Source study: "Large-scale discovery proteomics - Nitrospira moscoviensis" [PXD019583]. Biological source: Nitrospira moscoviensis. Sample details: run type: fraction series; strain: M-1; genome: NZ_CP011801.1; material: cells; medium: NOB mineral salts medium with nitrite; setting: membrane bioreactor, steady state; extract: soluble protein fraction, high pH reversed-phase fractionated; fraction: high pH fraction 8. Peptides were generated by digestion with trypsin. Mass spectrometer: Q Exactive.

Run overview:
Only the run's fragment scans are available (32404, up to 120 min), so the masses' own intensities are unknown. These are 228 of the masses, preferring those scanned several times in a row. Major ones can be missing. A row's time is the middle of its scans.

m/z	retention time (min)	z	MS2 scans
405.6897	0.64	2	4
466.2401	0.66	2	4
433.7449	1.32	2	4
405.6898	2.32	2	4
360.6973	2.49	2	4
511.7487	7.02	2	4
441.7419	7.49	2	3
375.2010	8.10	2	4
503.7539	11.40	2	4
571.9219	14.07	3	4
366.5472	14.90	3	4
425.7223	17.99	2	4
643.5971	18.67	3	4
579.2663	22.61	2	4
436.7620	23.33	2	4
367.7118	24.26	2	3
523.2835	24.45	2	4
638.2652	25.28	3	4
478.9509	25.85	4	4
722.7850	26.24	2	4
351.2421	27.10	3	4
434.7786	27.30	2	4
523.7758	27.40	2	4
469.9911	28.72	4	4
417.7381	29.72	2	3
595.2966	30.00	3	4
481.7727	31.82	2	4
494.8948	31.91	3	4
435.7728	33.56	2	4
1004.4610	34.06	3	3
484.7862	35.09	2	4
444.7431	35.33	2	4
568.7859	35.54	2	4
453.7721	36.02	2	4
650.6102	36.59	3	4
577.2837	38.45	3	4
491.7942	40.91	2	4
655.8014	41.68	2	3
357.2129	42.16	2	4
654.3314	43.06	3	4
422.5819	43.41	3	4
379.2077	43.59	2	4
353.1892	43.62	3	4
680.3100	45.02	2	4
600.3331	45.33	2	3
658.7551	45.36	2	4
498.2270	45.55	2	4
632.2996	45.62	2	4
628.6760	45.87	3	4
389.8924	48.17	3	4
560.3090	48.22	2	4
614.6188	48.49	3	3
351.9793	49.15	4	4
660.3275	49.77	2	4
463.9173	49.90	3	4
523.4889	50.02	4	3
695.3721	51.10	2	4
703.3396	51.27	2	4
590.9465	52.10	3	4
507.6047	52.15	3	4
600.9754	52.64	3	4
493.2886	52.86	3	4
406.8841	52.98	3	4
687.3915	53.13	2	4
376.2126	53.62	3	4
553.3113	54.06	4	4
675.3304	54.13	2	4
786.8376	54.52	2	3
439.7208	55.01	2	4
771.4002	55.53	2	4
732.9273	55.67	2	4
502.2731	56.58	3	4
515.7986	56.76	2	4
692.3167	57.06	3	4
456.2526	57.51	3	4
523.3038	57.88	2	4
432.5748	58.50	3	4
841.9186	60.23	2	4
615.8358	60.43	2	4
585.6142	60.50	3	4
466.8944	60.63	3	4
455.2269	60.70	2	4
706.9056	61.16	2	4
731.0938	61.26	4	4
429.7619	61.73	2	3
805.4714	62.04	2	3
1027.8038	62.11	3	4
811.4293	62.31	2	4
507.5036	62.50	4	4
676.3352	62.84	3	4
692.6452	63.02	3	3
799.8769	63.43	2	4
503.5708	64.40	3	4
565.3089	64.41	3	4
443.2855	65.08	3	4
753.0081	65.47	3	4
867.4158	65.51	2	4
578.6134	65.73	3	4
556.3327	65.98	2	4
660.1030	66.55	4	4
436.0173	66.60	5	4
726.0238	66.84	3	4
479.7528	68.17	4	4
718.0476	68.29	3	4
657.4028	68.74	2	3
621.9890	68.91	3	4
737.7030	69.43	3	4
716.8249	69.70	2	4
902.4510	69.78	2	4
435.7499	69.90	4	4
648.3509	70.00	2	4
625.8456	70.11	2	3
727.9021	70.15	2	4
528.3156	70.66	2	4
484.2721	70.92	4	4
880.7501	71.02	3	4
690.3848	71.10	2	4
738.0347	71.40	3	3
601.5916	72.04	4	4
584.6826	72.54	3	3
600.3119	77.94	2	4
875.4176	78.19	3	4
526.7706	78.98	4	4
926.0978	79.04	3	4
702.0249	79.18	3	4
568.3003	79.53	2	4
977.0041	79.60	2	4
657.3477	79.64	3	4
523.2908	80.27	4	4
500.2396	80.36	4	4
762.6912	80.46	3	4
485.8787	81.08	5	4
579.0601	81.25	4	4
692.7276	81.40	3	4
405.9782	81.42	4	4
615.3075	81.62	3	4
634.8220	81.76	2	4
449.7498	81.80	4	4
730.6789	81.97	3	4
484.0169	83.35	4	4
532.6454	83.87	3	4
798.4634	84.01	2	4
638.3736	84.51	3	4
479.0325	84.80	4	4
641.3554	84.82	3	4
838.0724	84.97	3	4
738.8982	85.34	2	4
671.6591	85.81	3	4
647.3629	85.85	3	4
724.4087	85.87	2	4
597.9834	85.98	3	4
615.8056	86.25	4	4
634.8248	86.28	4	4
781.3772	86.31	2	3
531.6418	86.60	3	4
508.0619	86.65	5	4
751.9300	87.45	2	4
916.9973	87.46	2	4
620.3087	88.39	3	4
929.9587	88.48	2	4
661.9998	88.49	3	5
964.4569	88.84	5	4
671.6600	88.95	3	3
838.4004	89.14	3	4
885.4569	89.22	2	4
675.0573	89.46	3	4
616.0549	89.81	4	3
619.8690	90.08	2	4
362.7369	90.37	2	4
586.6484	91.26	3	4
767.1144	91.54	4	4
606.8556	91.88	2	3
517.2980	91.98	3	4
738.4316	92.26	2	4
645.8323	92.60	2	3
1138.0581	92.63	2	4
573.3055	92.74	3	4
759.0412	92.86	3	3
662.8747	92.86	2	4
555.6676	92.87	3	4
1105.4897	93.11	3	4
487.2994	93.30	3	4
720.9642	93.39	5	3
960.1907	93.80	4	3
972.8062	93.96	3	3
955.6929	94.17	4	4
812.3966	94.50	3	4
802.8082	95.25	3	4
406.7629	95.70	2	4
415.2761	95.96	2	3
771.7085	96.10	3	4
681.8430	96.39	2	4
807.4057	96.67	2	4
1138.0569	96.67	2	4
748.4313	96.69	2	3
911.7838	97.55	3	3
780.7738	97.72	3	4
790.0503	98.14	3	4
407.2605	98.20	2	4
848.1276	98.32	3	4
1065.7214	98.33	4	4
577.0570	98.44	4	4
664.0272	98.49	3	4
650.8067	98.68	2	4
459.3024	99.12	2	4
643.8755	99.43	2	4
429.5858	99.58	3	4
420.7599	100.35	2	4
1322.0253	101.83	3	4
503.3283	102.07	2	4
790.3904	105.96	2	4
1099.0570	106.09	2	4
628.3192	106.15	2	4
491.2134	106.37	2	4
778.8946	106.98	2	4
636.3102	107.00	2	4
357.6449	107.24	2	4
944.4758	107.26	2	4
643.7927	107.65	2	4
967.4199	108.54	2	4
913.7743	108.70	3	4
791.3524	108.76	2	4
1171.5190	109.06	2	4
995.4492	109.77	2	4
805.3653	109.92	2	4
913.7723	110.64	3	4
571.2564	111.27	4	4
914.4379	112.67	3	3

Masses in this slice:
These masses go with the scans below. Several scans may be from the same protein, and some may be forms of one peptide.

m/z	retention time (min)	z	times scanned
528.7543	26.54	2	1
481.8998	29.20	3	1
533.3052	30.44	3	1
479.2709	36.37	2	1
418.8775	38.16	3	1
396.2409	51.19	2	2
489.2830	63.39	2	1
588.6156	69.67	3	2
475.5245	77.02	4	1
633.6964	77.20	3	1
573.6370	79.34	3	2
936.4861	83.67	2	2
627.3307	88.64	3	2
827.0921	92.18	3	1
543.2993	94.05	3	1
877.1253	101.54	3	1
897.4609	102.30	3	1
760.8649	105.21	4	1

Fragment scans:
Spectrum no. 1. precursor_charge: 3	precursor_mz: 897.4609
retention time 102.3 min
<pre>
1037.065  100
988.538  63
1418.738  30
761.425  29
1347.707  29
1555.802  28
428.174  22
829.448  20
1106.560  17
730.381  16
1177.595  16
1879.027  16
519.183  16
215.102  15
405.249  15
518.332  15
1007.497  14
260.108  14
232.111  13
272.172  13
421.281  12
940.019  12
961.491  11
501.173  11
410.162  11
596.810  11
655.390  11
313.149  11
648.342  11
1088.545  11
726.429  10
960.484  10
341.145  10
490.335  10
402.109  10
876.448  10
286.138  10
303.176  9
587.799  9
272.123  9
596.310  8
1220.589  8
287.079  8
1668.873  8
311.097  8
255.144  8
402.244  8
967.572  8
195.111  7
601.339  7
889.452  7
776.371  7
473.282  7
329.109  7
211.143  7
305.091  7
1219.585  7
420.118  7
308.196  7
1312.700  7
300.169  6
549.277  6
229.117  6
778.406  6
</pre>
Peak labels:
- y2, 272.17
- y4, 549.28
- y5, 648.34
- y6, 761.43
- y7, 876.45
- y8, 1007.50
- y9, 1106.56
- y10, 1177.60
- y12, 1347.71
- y13, 1418.74
- y14, 1555.80
- y14++, 778.41
- y15, 1668.87
- y17, 1879.03
- y17++, 940.02
- y18++, 988.54
- y19++, 1037.07
- b2, 215.10
- b3, 272.12
- b5, 519.18
- y2-NH3, 255.14
- y9-H2O, 1088.55
- b4-H2O, 341.15
- b5-H2O, 501.17
- internal PP, 195.11
- internal PL, 211.14
- internal DI, 229.12
- internal GSC[+57.0215]-H2O, 287.08
- internal GSC[+57.0215], 305.09
- internal PPL, 308.20
- internal PPPL, 405.25
- internal DGSC[+57.0215], 420.12
- internal PPLL, 421.28
- internal PPPLL, 518.33
- internal PPPLLH, 655.39
Putative peptide: VDGSC[+57.0215]VPPPLLHAGLAVMDIVYNPR (firm, 99%)
Source protein: Shikimate dehydrogenase (NADP(+)) (aroE, A0A0K2G7A2)

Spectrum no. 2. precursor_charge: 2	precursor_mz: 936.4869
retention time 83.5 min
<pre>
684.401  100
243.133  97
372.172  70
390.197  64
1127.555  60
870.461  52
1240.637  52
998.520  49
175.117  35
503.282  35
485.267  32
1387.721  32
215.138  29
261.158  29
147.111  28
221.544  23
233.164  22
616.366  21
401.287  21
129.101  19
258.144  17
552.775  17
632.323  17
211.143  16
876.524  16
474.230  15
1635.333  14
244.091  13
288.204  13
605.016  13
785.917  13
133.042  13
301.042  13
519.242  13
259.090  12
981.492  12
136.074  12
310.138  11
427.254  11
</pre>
Peak labels:
- y1, 175.12
- y2, 288.20
- y3, 401.29
- y6, 684.40
- y8, 870.46
- y9, 998.52
- y10, 1127.56
- y11, 1240.64
- y12, 1387.72
- b2, 243.13
- b3, 372.17
- b4, 485.27
- b5, 632.32
- y9-NH3, 981.49
- a2, 215.14
- internal LF-CO, 233.16
- internal EE, 259.09
- internal LF, 261.16
- internal ELF, 390.20
- internal ELFL, 503.28
- internal EELF, 519.24
Putative peptide: LEELFLEQGEPGEIIR (firm, 99%)
Source protein: Uncharacterized protein (NITMOv2_0971, A0A0K2G8Y3)

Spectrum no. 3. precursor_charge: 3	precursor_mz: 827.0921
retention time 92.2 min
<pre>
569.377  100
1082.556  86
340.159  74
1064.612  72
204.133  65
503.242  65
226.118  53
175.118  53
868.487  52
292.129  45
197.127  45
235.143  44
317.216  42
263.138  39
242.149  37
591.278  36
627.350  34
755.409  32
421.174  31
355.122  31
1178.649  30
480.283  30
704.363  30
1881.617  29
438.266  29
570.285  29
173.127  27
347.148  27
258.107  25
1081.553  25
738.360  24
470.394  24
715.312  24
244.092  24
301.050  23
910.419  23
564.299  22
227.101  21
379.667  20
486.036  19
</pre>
Peak labels:
- y2, 204.13
- y3, 317.22
- y4, 480.28
- y5, 627.35
- y6, 755.41
- y7, 868.49
- y9, 1064.61
- y10, 1178.65
- b2, 263.14
- b5, 591.28
- b6, 704.36
- a2, 235.14
- internal PQN, 340.16
- internal YQE, 421.17
Putative peptide: VYQEALQQDPQNPVLQFYLGK isolated at M+1 (firm, 98%)
Source protein: Uncharacterized protein (NITMOv2_0971, A0A0K2G8Y3)

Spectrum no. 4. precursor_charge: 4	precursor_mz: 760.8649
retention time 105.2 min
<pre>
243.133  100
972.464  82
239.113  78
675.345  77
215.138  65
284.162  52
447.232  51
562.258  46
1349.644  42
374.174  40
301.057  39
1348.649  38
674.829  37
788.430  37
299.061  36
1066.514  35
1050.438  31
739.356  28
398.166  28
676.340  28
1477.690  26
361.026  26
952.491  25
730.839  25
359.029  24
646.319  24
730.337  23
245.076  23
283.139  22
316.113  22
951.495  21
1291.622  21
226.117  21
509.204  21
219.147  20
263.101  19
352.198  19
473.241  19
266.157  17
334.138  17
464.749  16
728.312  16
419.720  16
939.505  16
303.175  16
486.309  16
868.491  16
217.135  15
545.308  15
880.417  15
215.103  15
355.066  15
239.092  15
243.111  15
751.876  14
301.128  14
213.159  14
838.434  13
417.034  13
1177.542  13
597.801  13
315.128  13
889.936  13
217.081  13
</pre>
Peak labels:
- y3, 447.23
- y4, 562.26
- y5, 675.35
- y6, 788.43
- y7, 951.50
- y8, 1066.51
- y9++, 597.80
- y10, 1291.62
- y10++, 646.32
- y11, 1348.65
- y11++, 674.83
- y12, 1477.69
- y12++, 739.36
- y15++, 889.94
- b2, 243.13
- b3, 374.17
- b4, 473.24
- b9, 1050.44
- b12, 1349.64
- y9-NH3, 1177.54
- y12-H2O++, 730.34
- y12-NH3++, 730.84
- a2, 215.14
- internal VL, 213.16
- internal VD, 215.10
- internal DE-CO, 217.08
- internal PQ, 226.12
- internal DE, 245.08
- internal FD, 263.10
- internal GPQ, 283.14
- internal YH, 301.13
- internal DEA, 316.11
- internal AFD, 334.14
- internal GPQD, 398.17
- y7 isotope, 952.49
Putative peptide: LEMVDEAFDVLSTIEGPQDYLLDYHK (firm, 99%)
Source protein: Uncharacterized protein (NITMOv2_0971, A0A0K2G8Y3)

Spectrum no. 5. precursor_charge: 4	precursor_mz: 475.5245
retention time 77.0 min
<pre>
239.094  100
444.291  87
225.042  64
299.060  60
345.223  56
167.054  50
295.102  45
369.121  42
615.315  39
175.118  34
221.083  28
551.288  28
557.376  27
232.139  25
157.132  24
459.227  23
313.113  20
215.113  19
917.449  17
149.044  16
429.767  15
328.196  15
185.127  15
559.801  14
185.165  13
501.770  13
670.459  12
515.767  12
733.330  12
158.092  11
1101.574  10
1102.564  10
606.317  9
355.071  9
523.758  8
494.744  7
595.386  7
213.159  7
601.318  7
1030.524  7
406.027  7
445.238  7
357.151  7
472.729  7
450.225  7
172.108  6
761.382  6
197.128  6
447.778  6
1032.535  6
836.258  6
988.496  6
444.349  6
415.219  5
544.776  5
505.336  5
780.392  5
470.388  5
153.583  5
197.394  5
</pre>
Peak labels:
- y1, 175.12
- y2, 232.14
- y3, 345.22
- y4, 444.29
- y5, 557.38
- y6, 670.46
- b2, 185.13
- b4, 415.22
- b7, 780.39
- b8, 917.45
- b8++, 459.23
- b9, 1030.52
- b9++, 515.77
- b10, 1101.57
- b10++, 551.29
- b11++, 615.32
- y1-NH3, 158.09
- y2-NH3, 215.11
- y3-NH3, 328.20
- b8-H2O++, 450.23
- b11-H2O++, 606.32
- a2, 157.13
- internal LV-CO, 185.17
- internal LV, 213.16
Putative peptide: LATELHDHLAQLLVLGR (firm, 99%)
Source protein: Putative Histidine kinase family (NITMOv2_2701, A0A0K2GER9)

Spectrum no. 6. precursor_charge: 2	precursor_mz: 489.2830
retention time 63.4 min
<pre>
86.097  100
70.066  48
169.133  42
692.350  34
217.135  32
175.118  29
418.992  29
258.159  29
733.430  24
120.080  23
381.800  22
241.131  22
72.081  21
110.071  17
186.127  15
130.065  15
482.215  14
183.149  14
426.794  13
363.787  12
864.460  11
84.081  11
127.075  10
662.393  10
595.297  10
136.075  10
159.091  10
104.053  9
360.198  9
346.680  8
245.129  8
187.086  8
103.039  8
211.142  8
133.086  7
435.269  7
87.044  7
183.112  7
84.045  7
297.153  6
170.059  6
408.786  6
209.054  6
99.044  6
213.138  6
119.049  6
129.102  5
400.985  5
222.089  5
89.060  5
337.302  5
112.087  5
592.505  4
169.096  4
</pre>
Peak labels:
- y1, 175.12
- y3, 435.27
- y5, 662.39
- y6, 733.43
- b2, 245.13
- a2, 217.14
- imm(L/I), 86.10
- imm(M), 104.05
- imm(R-NH3), 112.09
- imm(F), 120.08
Putative peptide: IMANLFLR (firm, 99%)
Source protein: Uncharacterized protein (NITMOv2_0971, A0A0K2G8Y3)

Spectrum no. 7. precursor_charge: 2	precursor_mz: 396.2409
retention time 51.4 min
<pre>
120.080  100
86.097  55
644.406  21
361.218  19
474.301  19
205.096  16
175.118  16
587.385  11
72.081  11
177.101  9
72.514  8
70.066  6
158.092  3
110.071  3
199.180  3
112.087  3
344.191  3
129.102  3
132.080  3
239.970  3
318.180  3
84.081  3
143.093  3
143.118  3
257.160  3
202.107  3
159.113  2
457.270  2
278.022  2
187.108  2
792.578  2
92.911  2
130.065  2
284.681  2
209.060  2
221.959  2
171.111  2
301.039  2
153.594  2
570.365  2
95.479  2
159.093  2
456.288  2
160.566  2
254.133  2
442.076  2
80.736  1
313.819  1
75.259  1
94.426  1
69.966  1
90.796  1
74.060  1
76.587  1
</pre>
Peak labels:
- y1, 175.12
- y3, 361.22
- y4, 474.30
- y5, 587.39
- y6, 644.41
- b2, 205.10
- b3, 318.18
- y1-NH3, 158.09
- y2-NH3, 257.16
- y3-NH3, 344.19
- y4-H2O, 456.29
- y4-NH3, 457.27
- a2, 177.10
- internal GL-CO, 143.12
- internal SV-CO, 159.11
- internal GL, 171.11
- internal SV, 187.11
- imm(V), 72.08
- imm(L/I), 86.10
- imm(R-NH3), 112.09
- imm(F), 120.08
Putative peptide: FGLLSVR (firm, 99%)
Source protein: Putative Histidine kinase family (NITMOv2_2701, A0A0K2GER9)

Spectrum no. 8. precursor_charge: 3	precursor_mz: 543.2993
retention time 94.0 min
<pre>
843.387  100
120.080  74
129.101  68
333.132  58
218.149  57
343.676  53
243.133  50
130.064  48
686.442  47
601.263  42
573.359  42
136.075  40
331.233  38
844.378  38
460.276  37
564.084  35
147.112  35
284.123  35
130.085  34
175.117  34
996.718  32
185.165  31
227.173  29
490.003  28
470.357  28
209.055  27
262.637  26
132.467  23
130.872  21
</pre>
Peak labels:
- y1, 147.11
- y2, 218.15
- y3, 331.23
- y4, 460.28
- y5, 573.36
- y6, 686.44
- b5, 601.26
- b7, 843.39
- y1-H2O, 129.10
- y1-NH3, 130.09
Putative peptide: VDDRDIEVLLELAK (firm, 99%)
Source protein: Uncharacterized protein (NITMOv2_0971, A0A0K2G8Y3)

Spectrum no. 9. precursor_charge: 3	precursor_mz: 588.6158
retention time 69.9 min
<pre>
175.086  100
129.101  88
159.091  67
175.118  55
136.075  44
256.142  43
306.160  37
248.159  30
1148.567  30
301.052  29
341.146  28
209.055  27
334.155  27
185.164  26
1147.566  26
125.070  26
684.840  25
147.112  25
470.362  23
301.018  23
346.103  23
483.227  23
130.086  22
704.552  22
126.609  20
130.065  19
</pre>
Peak labels:
- y1, 147.11
- y2, 248.16
- y11, 1147.57
- b2, 334.16
- y1-H2O, 129.10
- y1-NH3, 130.09
- y4-NH3, 483.23
- a2, 306.16
- imm(W), 159.09
- y11 isotope, 1148.57
Putative peptide: FWPWSLSATSTHDTK (good, 85%)
Source protein: Malto-oligosyltrehalose synthase (NITMOv2_3876, A0A0K2GH20)

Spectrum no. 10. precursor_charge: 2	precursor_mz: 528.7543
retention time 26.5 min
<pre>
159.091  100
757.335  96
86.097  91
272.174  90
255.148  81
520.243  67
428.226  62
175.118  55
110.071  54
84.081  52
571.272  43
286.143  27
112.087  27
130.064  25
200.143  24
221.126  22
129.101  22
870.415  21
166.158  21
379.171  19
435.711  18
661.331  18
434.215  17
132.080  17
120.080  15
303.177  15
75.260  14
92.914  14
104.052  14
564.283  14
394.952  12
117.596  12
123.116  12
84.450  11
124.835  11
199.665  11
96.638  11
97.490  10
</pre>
Peak labels:
- y1, 175.12
- y2, 303.18
- y3, 434.22
- y4, 571.27
- y4++, 286.14
- y6, 757.34
- y6++, 379.17
- y7, 870.42
- y7++, 435.71
- a2, 272.17
- precursor-NH3++, 520.24
- imm(L/I), 86.10
- imm(M), 104.05
- imm(H), 110.07
- imm(R-NH3), 112.09
- imm(W), 159.09
Putative peptide: WLGEHMQR (firm, 99%)
Source protein: Putative Histidine kinase family (NITMOv2_2701, A0A0K2GER9)

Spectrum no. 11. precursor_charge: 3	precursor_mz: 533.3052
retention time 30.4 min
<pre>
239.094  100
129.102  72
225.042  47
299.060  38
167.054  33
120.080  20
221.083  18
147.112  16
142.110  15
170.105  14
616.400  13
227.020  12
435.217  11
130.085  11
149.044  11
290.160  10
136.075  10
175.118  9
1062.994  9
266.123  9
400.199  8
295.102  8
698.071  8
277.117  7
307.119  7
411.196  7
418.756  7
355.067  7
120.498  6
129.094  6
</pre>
Peak labels:
- y1, 147.11
- y5, 616.40
- b7++, 435.22
- y1-H2O, 129.10
- y1-NH3, 130.09
- b2-H2O++, 120.08
Putative peptide: KQHFEQAIVELKK (good, 90%)
Source protein: Uncharacterized protein (NITMOv2_0971, A0A0K2G8Y3)

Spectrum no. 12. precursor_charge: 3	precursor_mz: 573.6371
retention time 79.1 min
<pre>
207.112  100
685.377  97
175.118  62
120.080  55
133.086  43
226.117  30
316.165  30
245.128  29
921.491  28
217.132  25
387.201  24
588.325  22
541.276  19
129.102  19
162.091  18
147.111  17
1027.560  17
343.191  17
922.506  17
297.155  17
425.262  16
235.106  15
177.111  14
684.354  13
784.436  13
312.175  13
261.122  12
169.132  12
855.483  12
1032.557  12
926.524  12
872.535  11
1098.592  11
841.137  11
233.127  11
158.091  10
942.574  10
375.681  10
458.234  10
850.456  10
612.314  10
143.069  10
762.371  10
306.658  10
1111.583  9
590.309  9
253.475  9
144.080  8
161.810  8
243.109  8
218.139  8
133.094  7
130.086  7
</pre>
Peak labels:
- y1, 175.12
- y2, 312.18
- y3, 425.26
- y4, 588.33
- y5, 685.38
- y5++, 343.19
- y6, 784.44
- y7, 855.48
- y8, 926.52
- y9, 1027.56
- y10, 1098.59
- b2, 235.11
- y1-NH3, 158.09
- a2, 207.11
- internal FP-CO, 217.13
- internal PY-CO, 233.13
- internal FP, 245.13
- internal PY, 261.12
- internal PFA, 316.17
- internal PFAA, 387.20
- imm(F), 120.08
Putative peptide: SFPFAAATAAVPYLHR (firm, 99%)
Source protein: Malto-oligosyltrehalose synthase (NITMOv2_3876, A0A0K2GH20)

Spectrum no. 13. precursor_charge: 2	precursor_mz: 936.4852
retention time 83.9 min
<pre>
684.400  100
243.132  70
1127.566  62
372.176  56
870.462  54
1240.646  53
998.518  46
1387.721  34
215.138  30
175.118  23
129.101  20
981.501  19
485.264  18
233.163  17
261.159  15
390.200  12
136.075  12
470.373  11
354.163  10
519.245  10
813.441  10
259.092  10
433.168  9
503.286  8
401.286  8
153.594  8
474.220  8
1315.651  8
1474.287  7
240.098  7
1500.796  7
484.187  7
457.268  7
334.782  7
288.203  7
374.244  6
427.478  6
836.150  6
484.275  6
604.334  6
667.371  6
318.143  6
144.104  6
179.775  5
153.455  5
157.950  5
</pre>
Same precursor as scan 2 and at about the same time. The peaks in common include that scan's y2, y3, y6, y8, y9, y10, y11 and y12.
Peak labels:
- y1, 175.12
- y2, 288.20
- y3, 401.29
- y6, 684.40
- y7, 813.44
- y8, 870.46
- y9, 998.52
- y10, 1127.57
- y11, 1240.65
- y12, 1387.72
- y13, 1500.80
- b2, 243.13
- b3, 372.18
- b4, 485.26
- y6-NH3, 667.37
- y9-NH3, 981.50
- b3-H2O, 354.16
- a2, 215.14
- internal LF-CO, 233.16
- internal EE, 259.09
- internal LF, 261.16
- internal LFL, 374.24
- internal ELF, 390.20
- internal ELFL, 503.29
- internal EELF, 519.25
Putative peptide: LEELFLEQGEPGEIIR (firm, 99%)
Source protein: Uncharacterized protein (NITMOv2_0971, A0A0K2G8Y3)

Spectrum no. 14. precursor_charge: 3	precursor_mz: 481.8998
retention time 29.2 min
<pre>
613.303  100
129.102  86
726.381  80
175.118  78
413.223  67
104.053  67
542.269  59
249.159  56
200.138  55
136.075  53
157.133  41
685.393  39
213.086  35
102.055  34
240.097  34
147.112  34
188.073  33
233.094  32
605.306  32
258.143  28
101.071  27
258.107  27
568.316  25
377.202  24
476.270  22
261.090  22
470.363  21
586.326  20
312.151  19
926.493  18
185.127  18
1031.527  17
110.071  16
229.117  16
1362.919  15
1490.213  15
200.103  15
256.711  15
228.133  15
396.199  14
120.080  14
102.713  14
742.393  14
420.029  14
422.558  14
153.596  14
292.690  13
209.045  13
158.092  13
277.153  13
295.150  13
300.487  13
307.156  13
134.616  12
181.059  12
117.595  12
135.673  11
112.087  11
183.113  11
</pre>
Peak labels:
- y1, 175.12
- y3, 413.22
- y4, 542.27
- y5, 613.30
- y5++, 307.16
- y6, 726.38
- y8, 926.49
- b2, 261.09
- y1-NH3, 158.09
- y2-NH3, 295.15
- y3-NH3, 396.20
- a2, 233.09
- imm(Q), 101.07
- imm(E), 102.06
- imm(M), 104.05
- imm(H), 110.07
- imm(R-NH3), 112.09
Putative peptide: MEQETVLAETHR (firm, 99%)
Source protein: Malto-oligosyltrehalose synthase (NITMOv2_3876, A0A0K2GH20)

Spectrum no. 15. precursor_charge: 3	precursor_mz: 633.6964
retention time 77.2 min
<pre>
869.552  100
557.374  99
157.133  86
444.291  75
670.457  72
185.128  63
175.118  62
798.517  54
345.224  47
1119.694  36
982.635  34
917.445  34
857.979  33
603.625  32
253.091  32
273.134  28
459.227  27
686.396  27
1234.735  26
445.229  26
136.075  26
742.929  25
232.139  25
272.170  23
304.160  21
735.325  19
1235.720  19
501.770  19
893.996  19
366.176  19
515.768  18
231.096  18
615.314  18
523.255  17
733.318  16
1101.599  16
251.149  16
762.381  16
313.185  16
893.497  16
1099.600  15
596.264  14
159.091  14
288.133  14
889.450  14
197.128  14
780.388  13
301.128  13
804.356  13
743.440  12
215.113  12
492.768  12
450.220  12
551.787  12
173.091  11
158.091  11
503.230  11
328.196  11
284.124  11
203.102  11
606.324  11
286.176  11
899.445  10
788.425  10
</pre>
Same neutral mass as scan 5, at another charge and at about the same time. Shared peaks include that scan's b9++, b11++, y1, y2, y3, y4, y5 and y6.
Peak labels:
- y1, 175.12
- y2, 232.14
- y3, 345.22
- y4, 444.29
- y5, 557.37
- y6, 670.46
- y7, 798.52
- y8, 869.55
- y9, 982.64
- y10, 1119.69
- y12++, 686.40
- y13++, 742.93
- y15++, 857.98
- y16++, 893.50
- b2, 185.13
- b3, 286.18
- b7, 780.39
- b8, 917.45
- b8++, 459.23
- b9++, 515.77
- b11++, 615.31
- y1-NH3, 158.09
- y2-NH3, 215.11
- y3-NH3, 328.20
- b7-H2O, 762.38
- b8-H2O++, 450.22
- a2, 157.13
- a8, 889.45
- internal AT, 173.09
- internal TE-CO, 203.10
- internal TE, 231.10
- internal LH, 251.15
- internal HD, 253.09
- internal LAQ, 313.19
- internal LHD, 366.18
- internal LHDH, 503.23
- y16++ isotope, 894.00
Putative peptide: LATELHDHLAQLLVLGR (firm, 99%)
Source protein: Putative Histidine kinase family (NITMOv2_2701, A0A0K2GER9)

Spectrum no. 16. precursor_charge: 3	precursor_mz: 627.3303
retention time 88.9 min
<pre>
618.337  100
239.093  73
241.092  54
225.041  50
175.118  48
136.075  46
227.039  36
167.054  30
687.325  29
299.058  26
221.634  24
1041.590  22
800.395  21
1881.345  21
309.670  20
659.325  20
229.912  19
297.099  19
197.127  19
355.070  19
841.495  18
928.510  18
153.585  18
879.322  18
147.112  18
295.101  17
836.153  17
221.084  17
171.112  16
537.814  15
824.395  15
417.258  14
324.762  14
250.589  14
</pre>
Peak labels:
- y1, 175.12
- y5, 618.34
- y5++, 309.67
- b6, 687.33
- b7, 800.40
- a6, 659.33
Putative peptide: RPDNGFLTTFLPFQAR (good, 90%)
Source protein: Malto-oligosyltrehalose synthase (NITMOv2_3876, A0A0K2GH20)

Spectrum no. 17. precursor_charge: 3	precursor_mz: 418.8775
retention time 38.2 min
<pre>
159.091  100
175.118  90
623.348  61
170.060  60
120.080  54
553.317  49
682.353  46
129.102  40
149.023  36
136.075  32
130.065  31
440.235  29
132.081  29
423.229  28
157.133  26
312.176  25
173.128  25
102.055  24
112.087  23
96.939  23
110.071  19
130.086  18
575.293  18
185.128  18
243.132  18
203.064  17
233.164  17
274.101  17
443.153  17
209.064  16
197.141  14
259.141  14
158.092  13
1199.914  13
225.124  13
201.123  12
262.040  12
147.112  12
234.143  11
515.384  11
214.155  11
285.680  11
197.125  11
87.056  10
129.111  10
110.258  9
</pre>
Peak labels:
- y1, 175.12
- y2, 312.18
- y3, 440.24
- y4, 553.32
- y5, 682.35
- y1-NH3, 158.09
- internal SDA, 274.10
- imm(E), 102.06
- imm(H), 110.07
- imm(R-NH3), 112.09
- imm(W), 159.09
Putative peptide: WSDALEIQHR (firm, 99%)
Source protein: Uncharacterized protein (NITMOv2_0971, A0A0K2G8Y3)

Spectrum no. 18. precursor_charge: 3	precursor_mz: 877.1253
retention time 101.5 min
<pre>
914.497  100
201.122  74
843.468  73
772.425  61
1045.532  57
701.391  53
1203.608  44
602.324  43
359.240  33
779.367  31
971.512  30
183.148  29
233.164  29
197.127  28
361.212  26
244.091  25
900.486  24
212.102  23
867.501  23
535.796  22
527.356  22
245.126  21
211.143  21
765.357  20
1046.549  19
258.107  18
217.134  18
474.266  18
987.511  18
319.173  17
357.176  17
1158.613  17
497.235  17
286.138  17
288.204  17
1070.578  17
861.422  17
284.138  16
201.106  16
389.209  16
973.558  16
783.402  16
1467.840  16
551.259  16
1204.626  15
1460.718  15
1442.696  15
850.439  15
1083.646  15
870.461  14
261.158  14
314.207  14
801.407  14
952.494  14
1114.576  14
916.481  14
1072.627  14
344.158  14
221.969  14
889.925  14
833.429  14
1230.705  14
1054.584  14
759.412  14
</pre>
Peak labels:
- y2, 288.20
- y3, 359.24
- y4, 474.27
- y5, 602.32
- y6, 701.39
- y7, 772.43
- y8, 843.47
- y9, 914.50
- y10, 1045.53
- y12, 1203.61
- y15, 1460.72
- b2, 201.12
- b3, 314.21
- b8, 801.41
- b9, 900.49
- b10, 971.51
- b11, 1070.58
- y15-H2O, 1442.70
- b8-H2O, 783.40
- internal QD, 244.09
- internal GEA, 258.11
- internal VGE, 286.14
- internal SQQ, 344.16
- internal VGEA, 357.18
Putative peptide: TVLSQQSGVAVVGEAGTMAAAVQDALR (firm, 99%)
Source protein: Transcriptional regulatory protein DevR (DosR) (devR, A0A0K2G6X7)

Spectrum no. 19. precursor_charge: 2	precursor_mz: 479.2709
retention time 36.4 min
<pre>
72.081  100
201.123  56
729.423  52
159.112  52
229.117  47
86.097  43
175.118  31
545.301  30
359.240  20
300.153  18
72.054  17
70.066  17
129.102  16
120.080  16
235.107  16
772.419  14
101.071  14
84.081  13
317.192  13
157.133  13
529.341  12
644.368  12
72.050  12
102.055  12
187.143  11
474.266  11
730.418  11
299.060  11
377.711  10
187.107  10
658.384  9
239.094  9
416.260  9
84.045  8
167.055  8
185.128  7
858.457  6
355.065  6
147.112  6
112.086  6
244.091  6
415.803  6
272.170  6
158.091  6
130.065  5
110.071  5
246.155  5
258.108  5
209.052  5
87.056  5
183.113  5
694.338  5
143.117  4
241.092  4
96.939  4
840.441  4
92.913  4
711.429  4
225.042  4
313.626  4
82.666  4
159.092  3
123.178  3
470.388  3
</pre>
Peak labels:
- y1, 175.12
- y3, 359.24
- y4, 474.27
- y5, 545.30
- y6, 658.38
- y7, 729.42
- y8, 858.46
- b2, 229.12
- b3, 300.15
- y1-NH3, 158.09
- a2, 201.12
- internal AI-CO, 157.13
- internal AI, 185.13
- internal ADA, 258.11
- imm(V), 72.08
- imm(E-H2O), 84.05
- imm(L/I), 86.10
- imm(E), 102.06
- imm(R-NH3), 112.09
Putative peptide: VEAIADAIR (firm, 99%)
Source protein: Shikimate dehydrogenase (NADP(+)) (aroE, A0A0K2G7A2)
Likely co-fragmented peptide: SVQDLVAAR (2+), giving b2 187.11, y2 246.16, y3 317.19, y4 416.26, y5 529.34, y6 644.37

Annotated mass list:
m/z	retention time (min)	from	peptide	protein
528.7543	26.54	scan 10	WLGEHMQR	Putative Histidine kinase family (A0A0K2GER9)
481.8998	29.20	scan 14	MEQETVLAETHR	Malto-oligosyltrehalose synthase (A0A0K2GH20)
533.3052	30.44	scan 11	KQHFEQAIVELKK	Uncharacterized protein (A0A0K2G8Y3)
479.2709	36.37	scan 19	VEAIADAIR	aroE
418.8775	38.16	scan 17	WSDALEIQHR	Uncharacterized protein (A0A0K2G8Y3)
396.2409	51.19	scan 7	FGLLSVR	Putative Histidine kinase family (A0A0K2GER9)
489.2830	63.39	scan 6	IMANLFLR	Uncharacterized protein (A0A0K2G8Y3)
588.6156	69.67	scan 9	FWPWSLSATSTHDTK	Malto-oligosyltrehalose synthase (A0A0K2GH20)
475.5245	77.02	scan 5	LATELHDHLAQLLVLGR	Putative Histidine kinase family (A0A0K2GER9)
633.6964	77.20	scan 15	LATELHDHLAQLLVLGR	Putative Histidine kinase family (A0A0K2GER9)
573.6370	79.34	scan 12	SFPFAAATAAVPYLHR	Malto-oligosyltrehalose synthase (A0A0K2GH20)
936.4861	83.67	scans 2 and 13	LEELFLEQGEPGEIIR	Uncharacterized protein (A0A0K2G8Y3)
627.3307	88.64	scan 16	RPDNGFLTTFLPFQAR	Malto-oligosyltrehalose synthase (A0A0K2GH20)
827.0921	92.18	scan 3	VYQEALQQDPQNPVLQFYLGK isolated at M+1	Uncharacterized protein (A0A0K2G8Y3)
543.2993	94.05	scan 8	VDDRDIEVLLELAK	Uncharacterized protein (A0A0K2G8Y3)
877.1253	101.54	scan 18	TVLSQQSGVAVVGEAGTMAAAVQDALR	devR
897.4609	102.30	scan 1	VDGSC[+57.0215]VPPPLLHAGLAVMDIVYNPR	aroE
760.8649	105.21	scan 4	LEMVDEAFDVLSTIEGPQDYLLDYHK	Uncharacterized protein (A0A0K2G8Y3)

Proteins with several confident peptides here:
- Scans 1 and 19: 2 peptides of Shikimate dehydrogenase (NADP(+)) (aroE, A0A0K2G7A2). These scans cover residues 47-55 and 211-235 of its 287 residues.
- Scans 2, 3, 4, 6, 8, 11, 13 and 17: 7 peptides of Uncharacterized protein (NITMOv2_0971, A0A0K2G8Y3). These scans cover residues 149-162, 204-213, 305-341 and 346-392 of its 465 residues.
- Scans 5, 7, 10 and 15: 3 peptides of Putative Histidine kinase family (NITMOv2_2701, A0A0K2GER9). These scans cover residues 299-315, 372-379 and 462-468 of its 685 residues.
- Scans 9, 12, 14 and 16: 4 peptides of Malto-oligosyltrehalose synthase (NITMOv2_3876, A0A0K2GH20). These scans cover residues 21-36, 314-325, 608-622 and 737-752 of its 964 residues.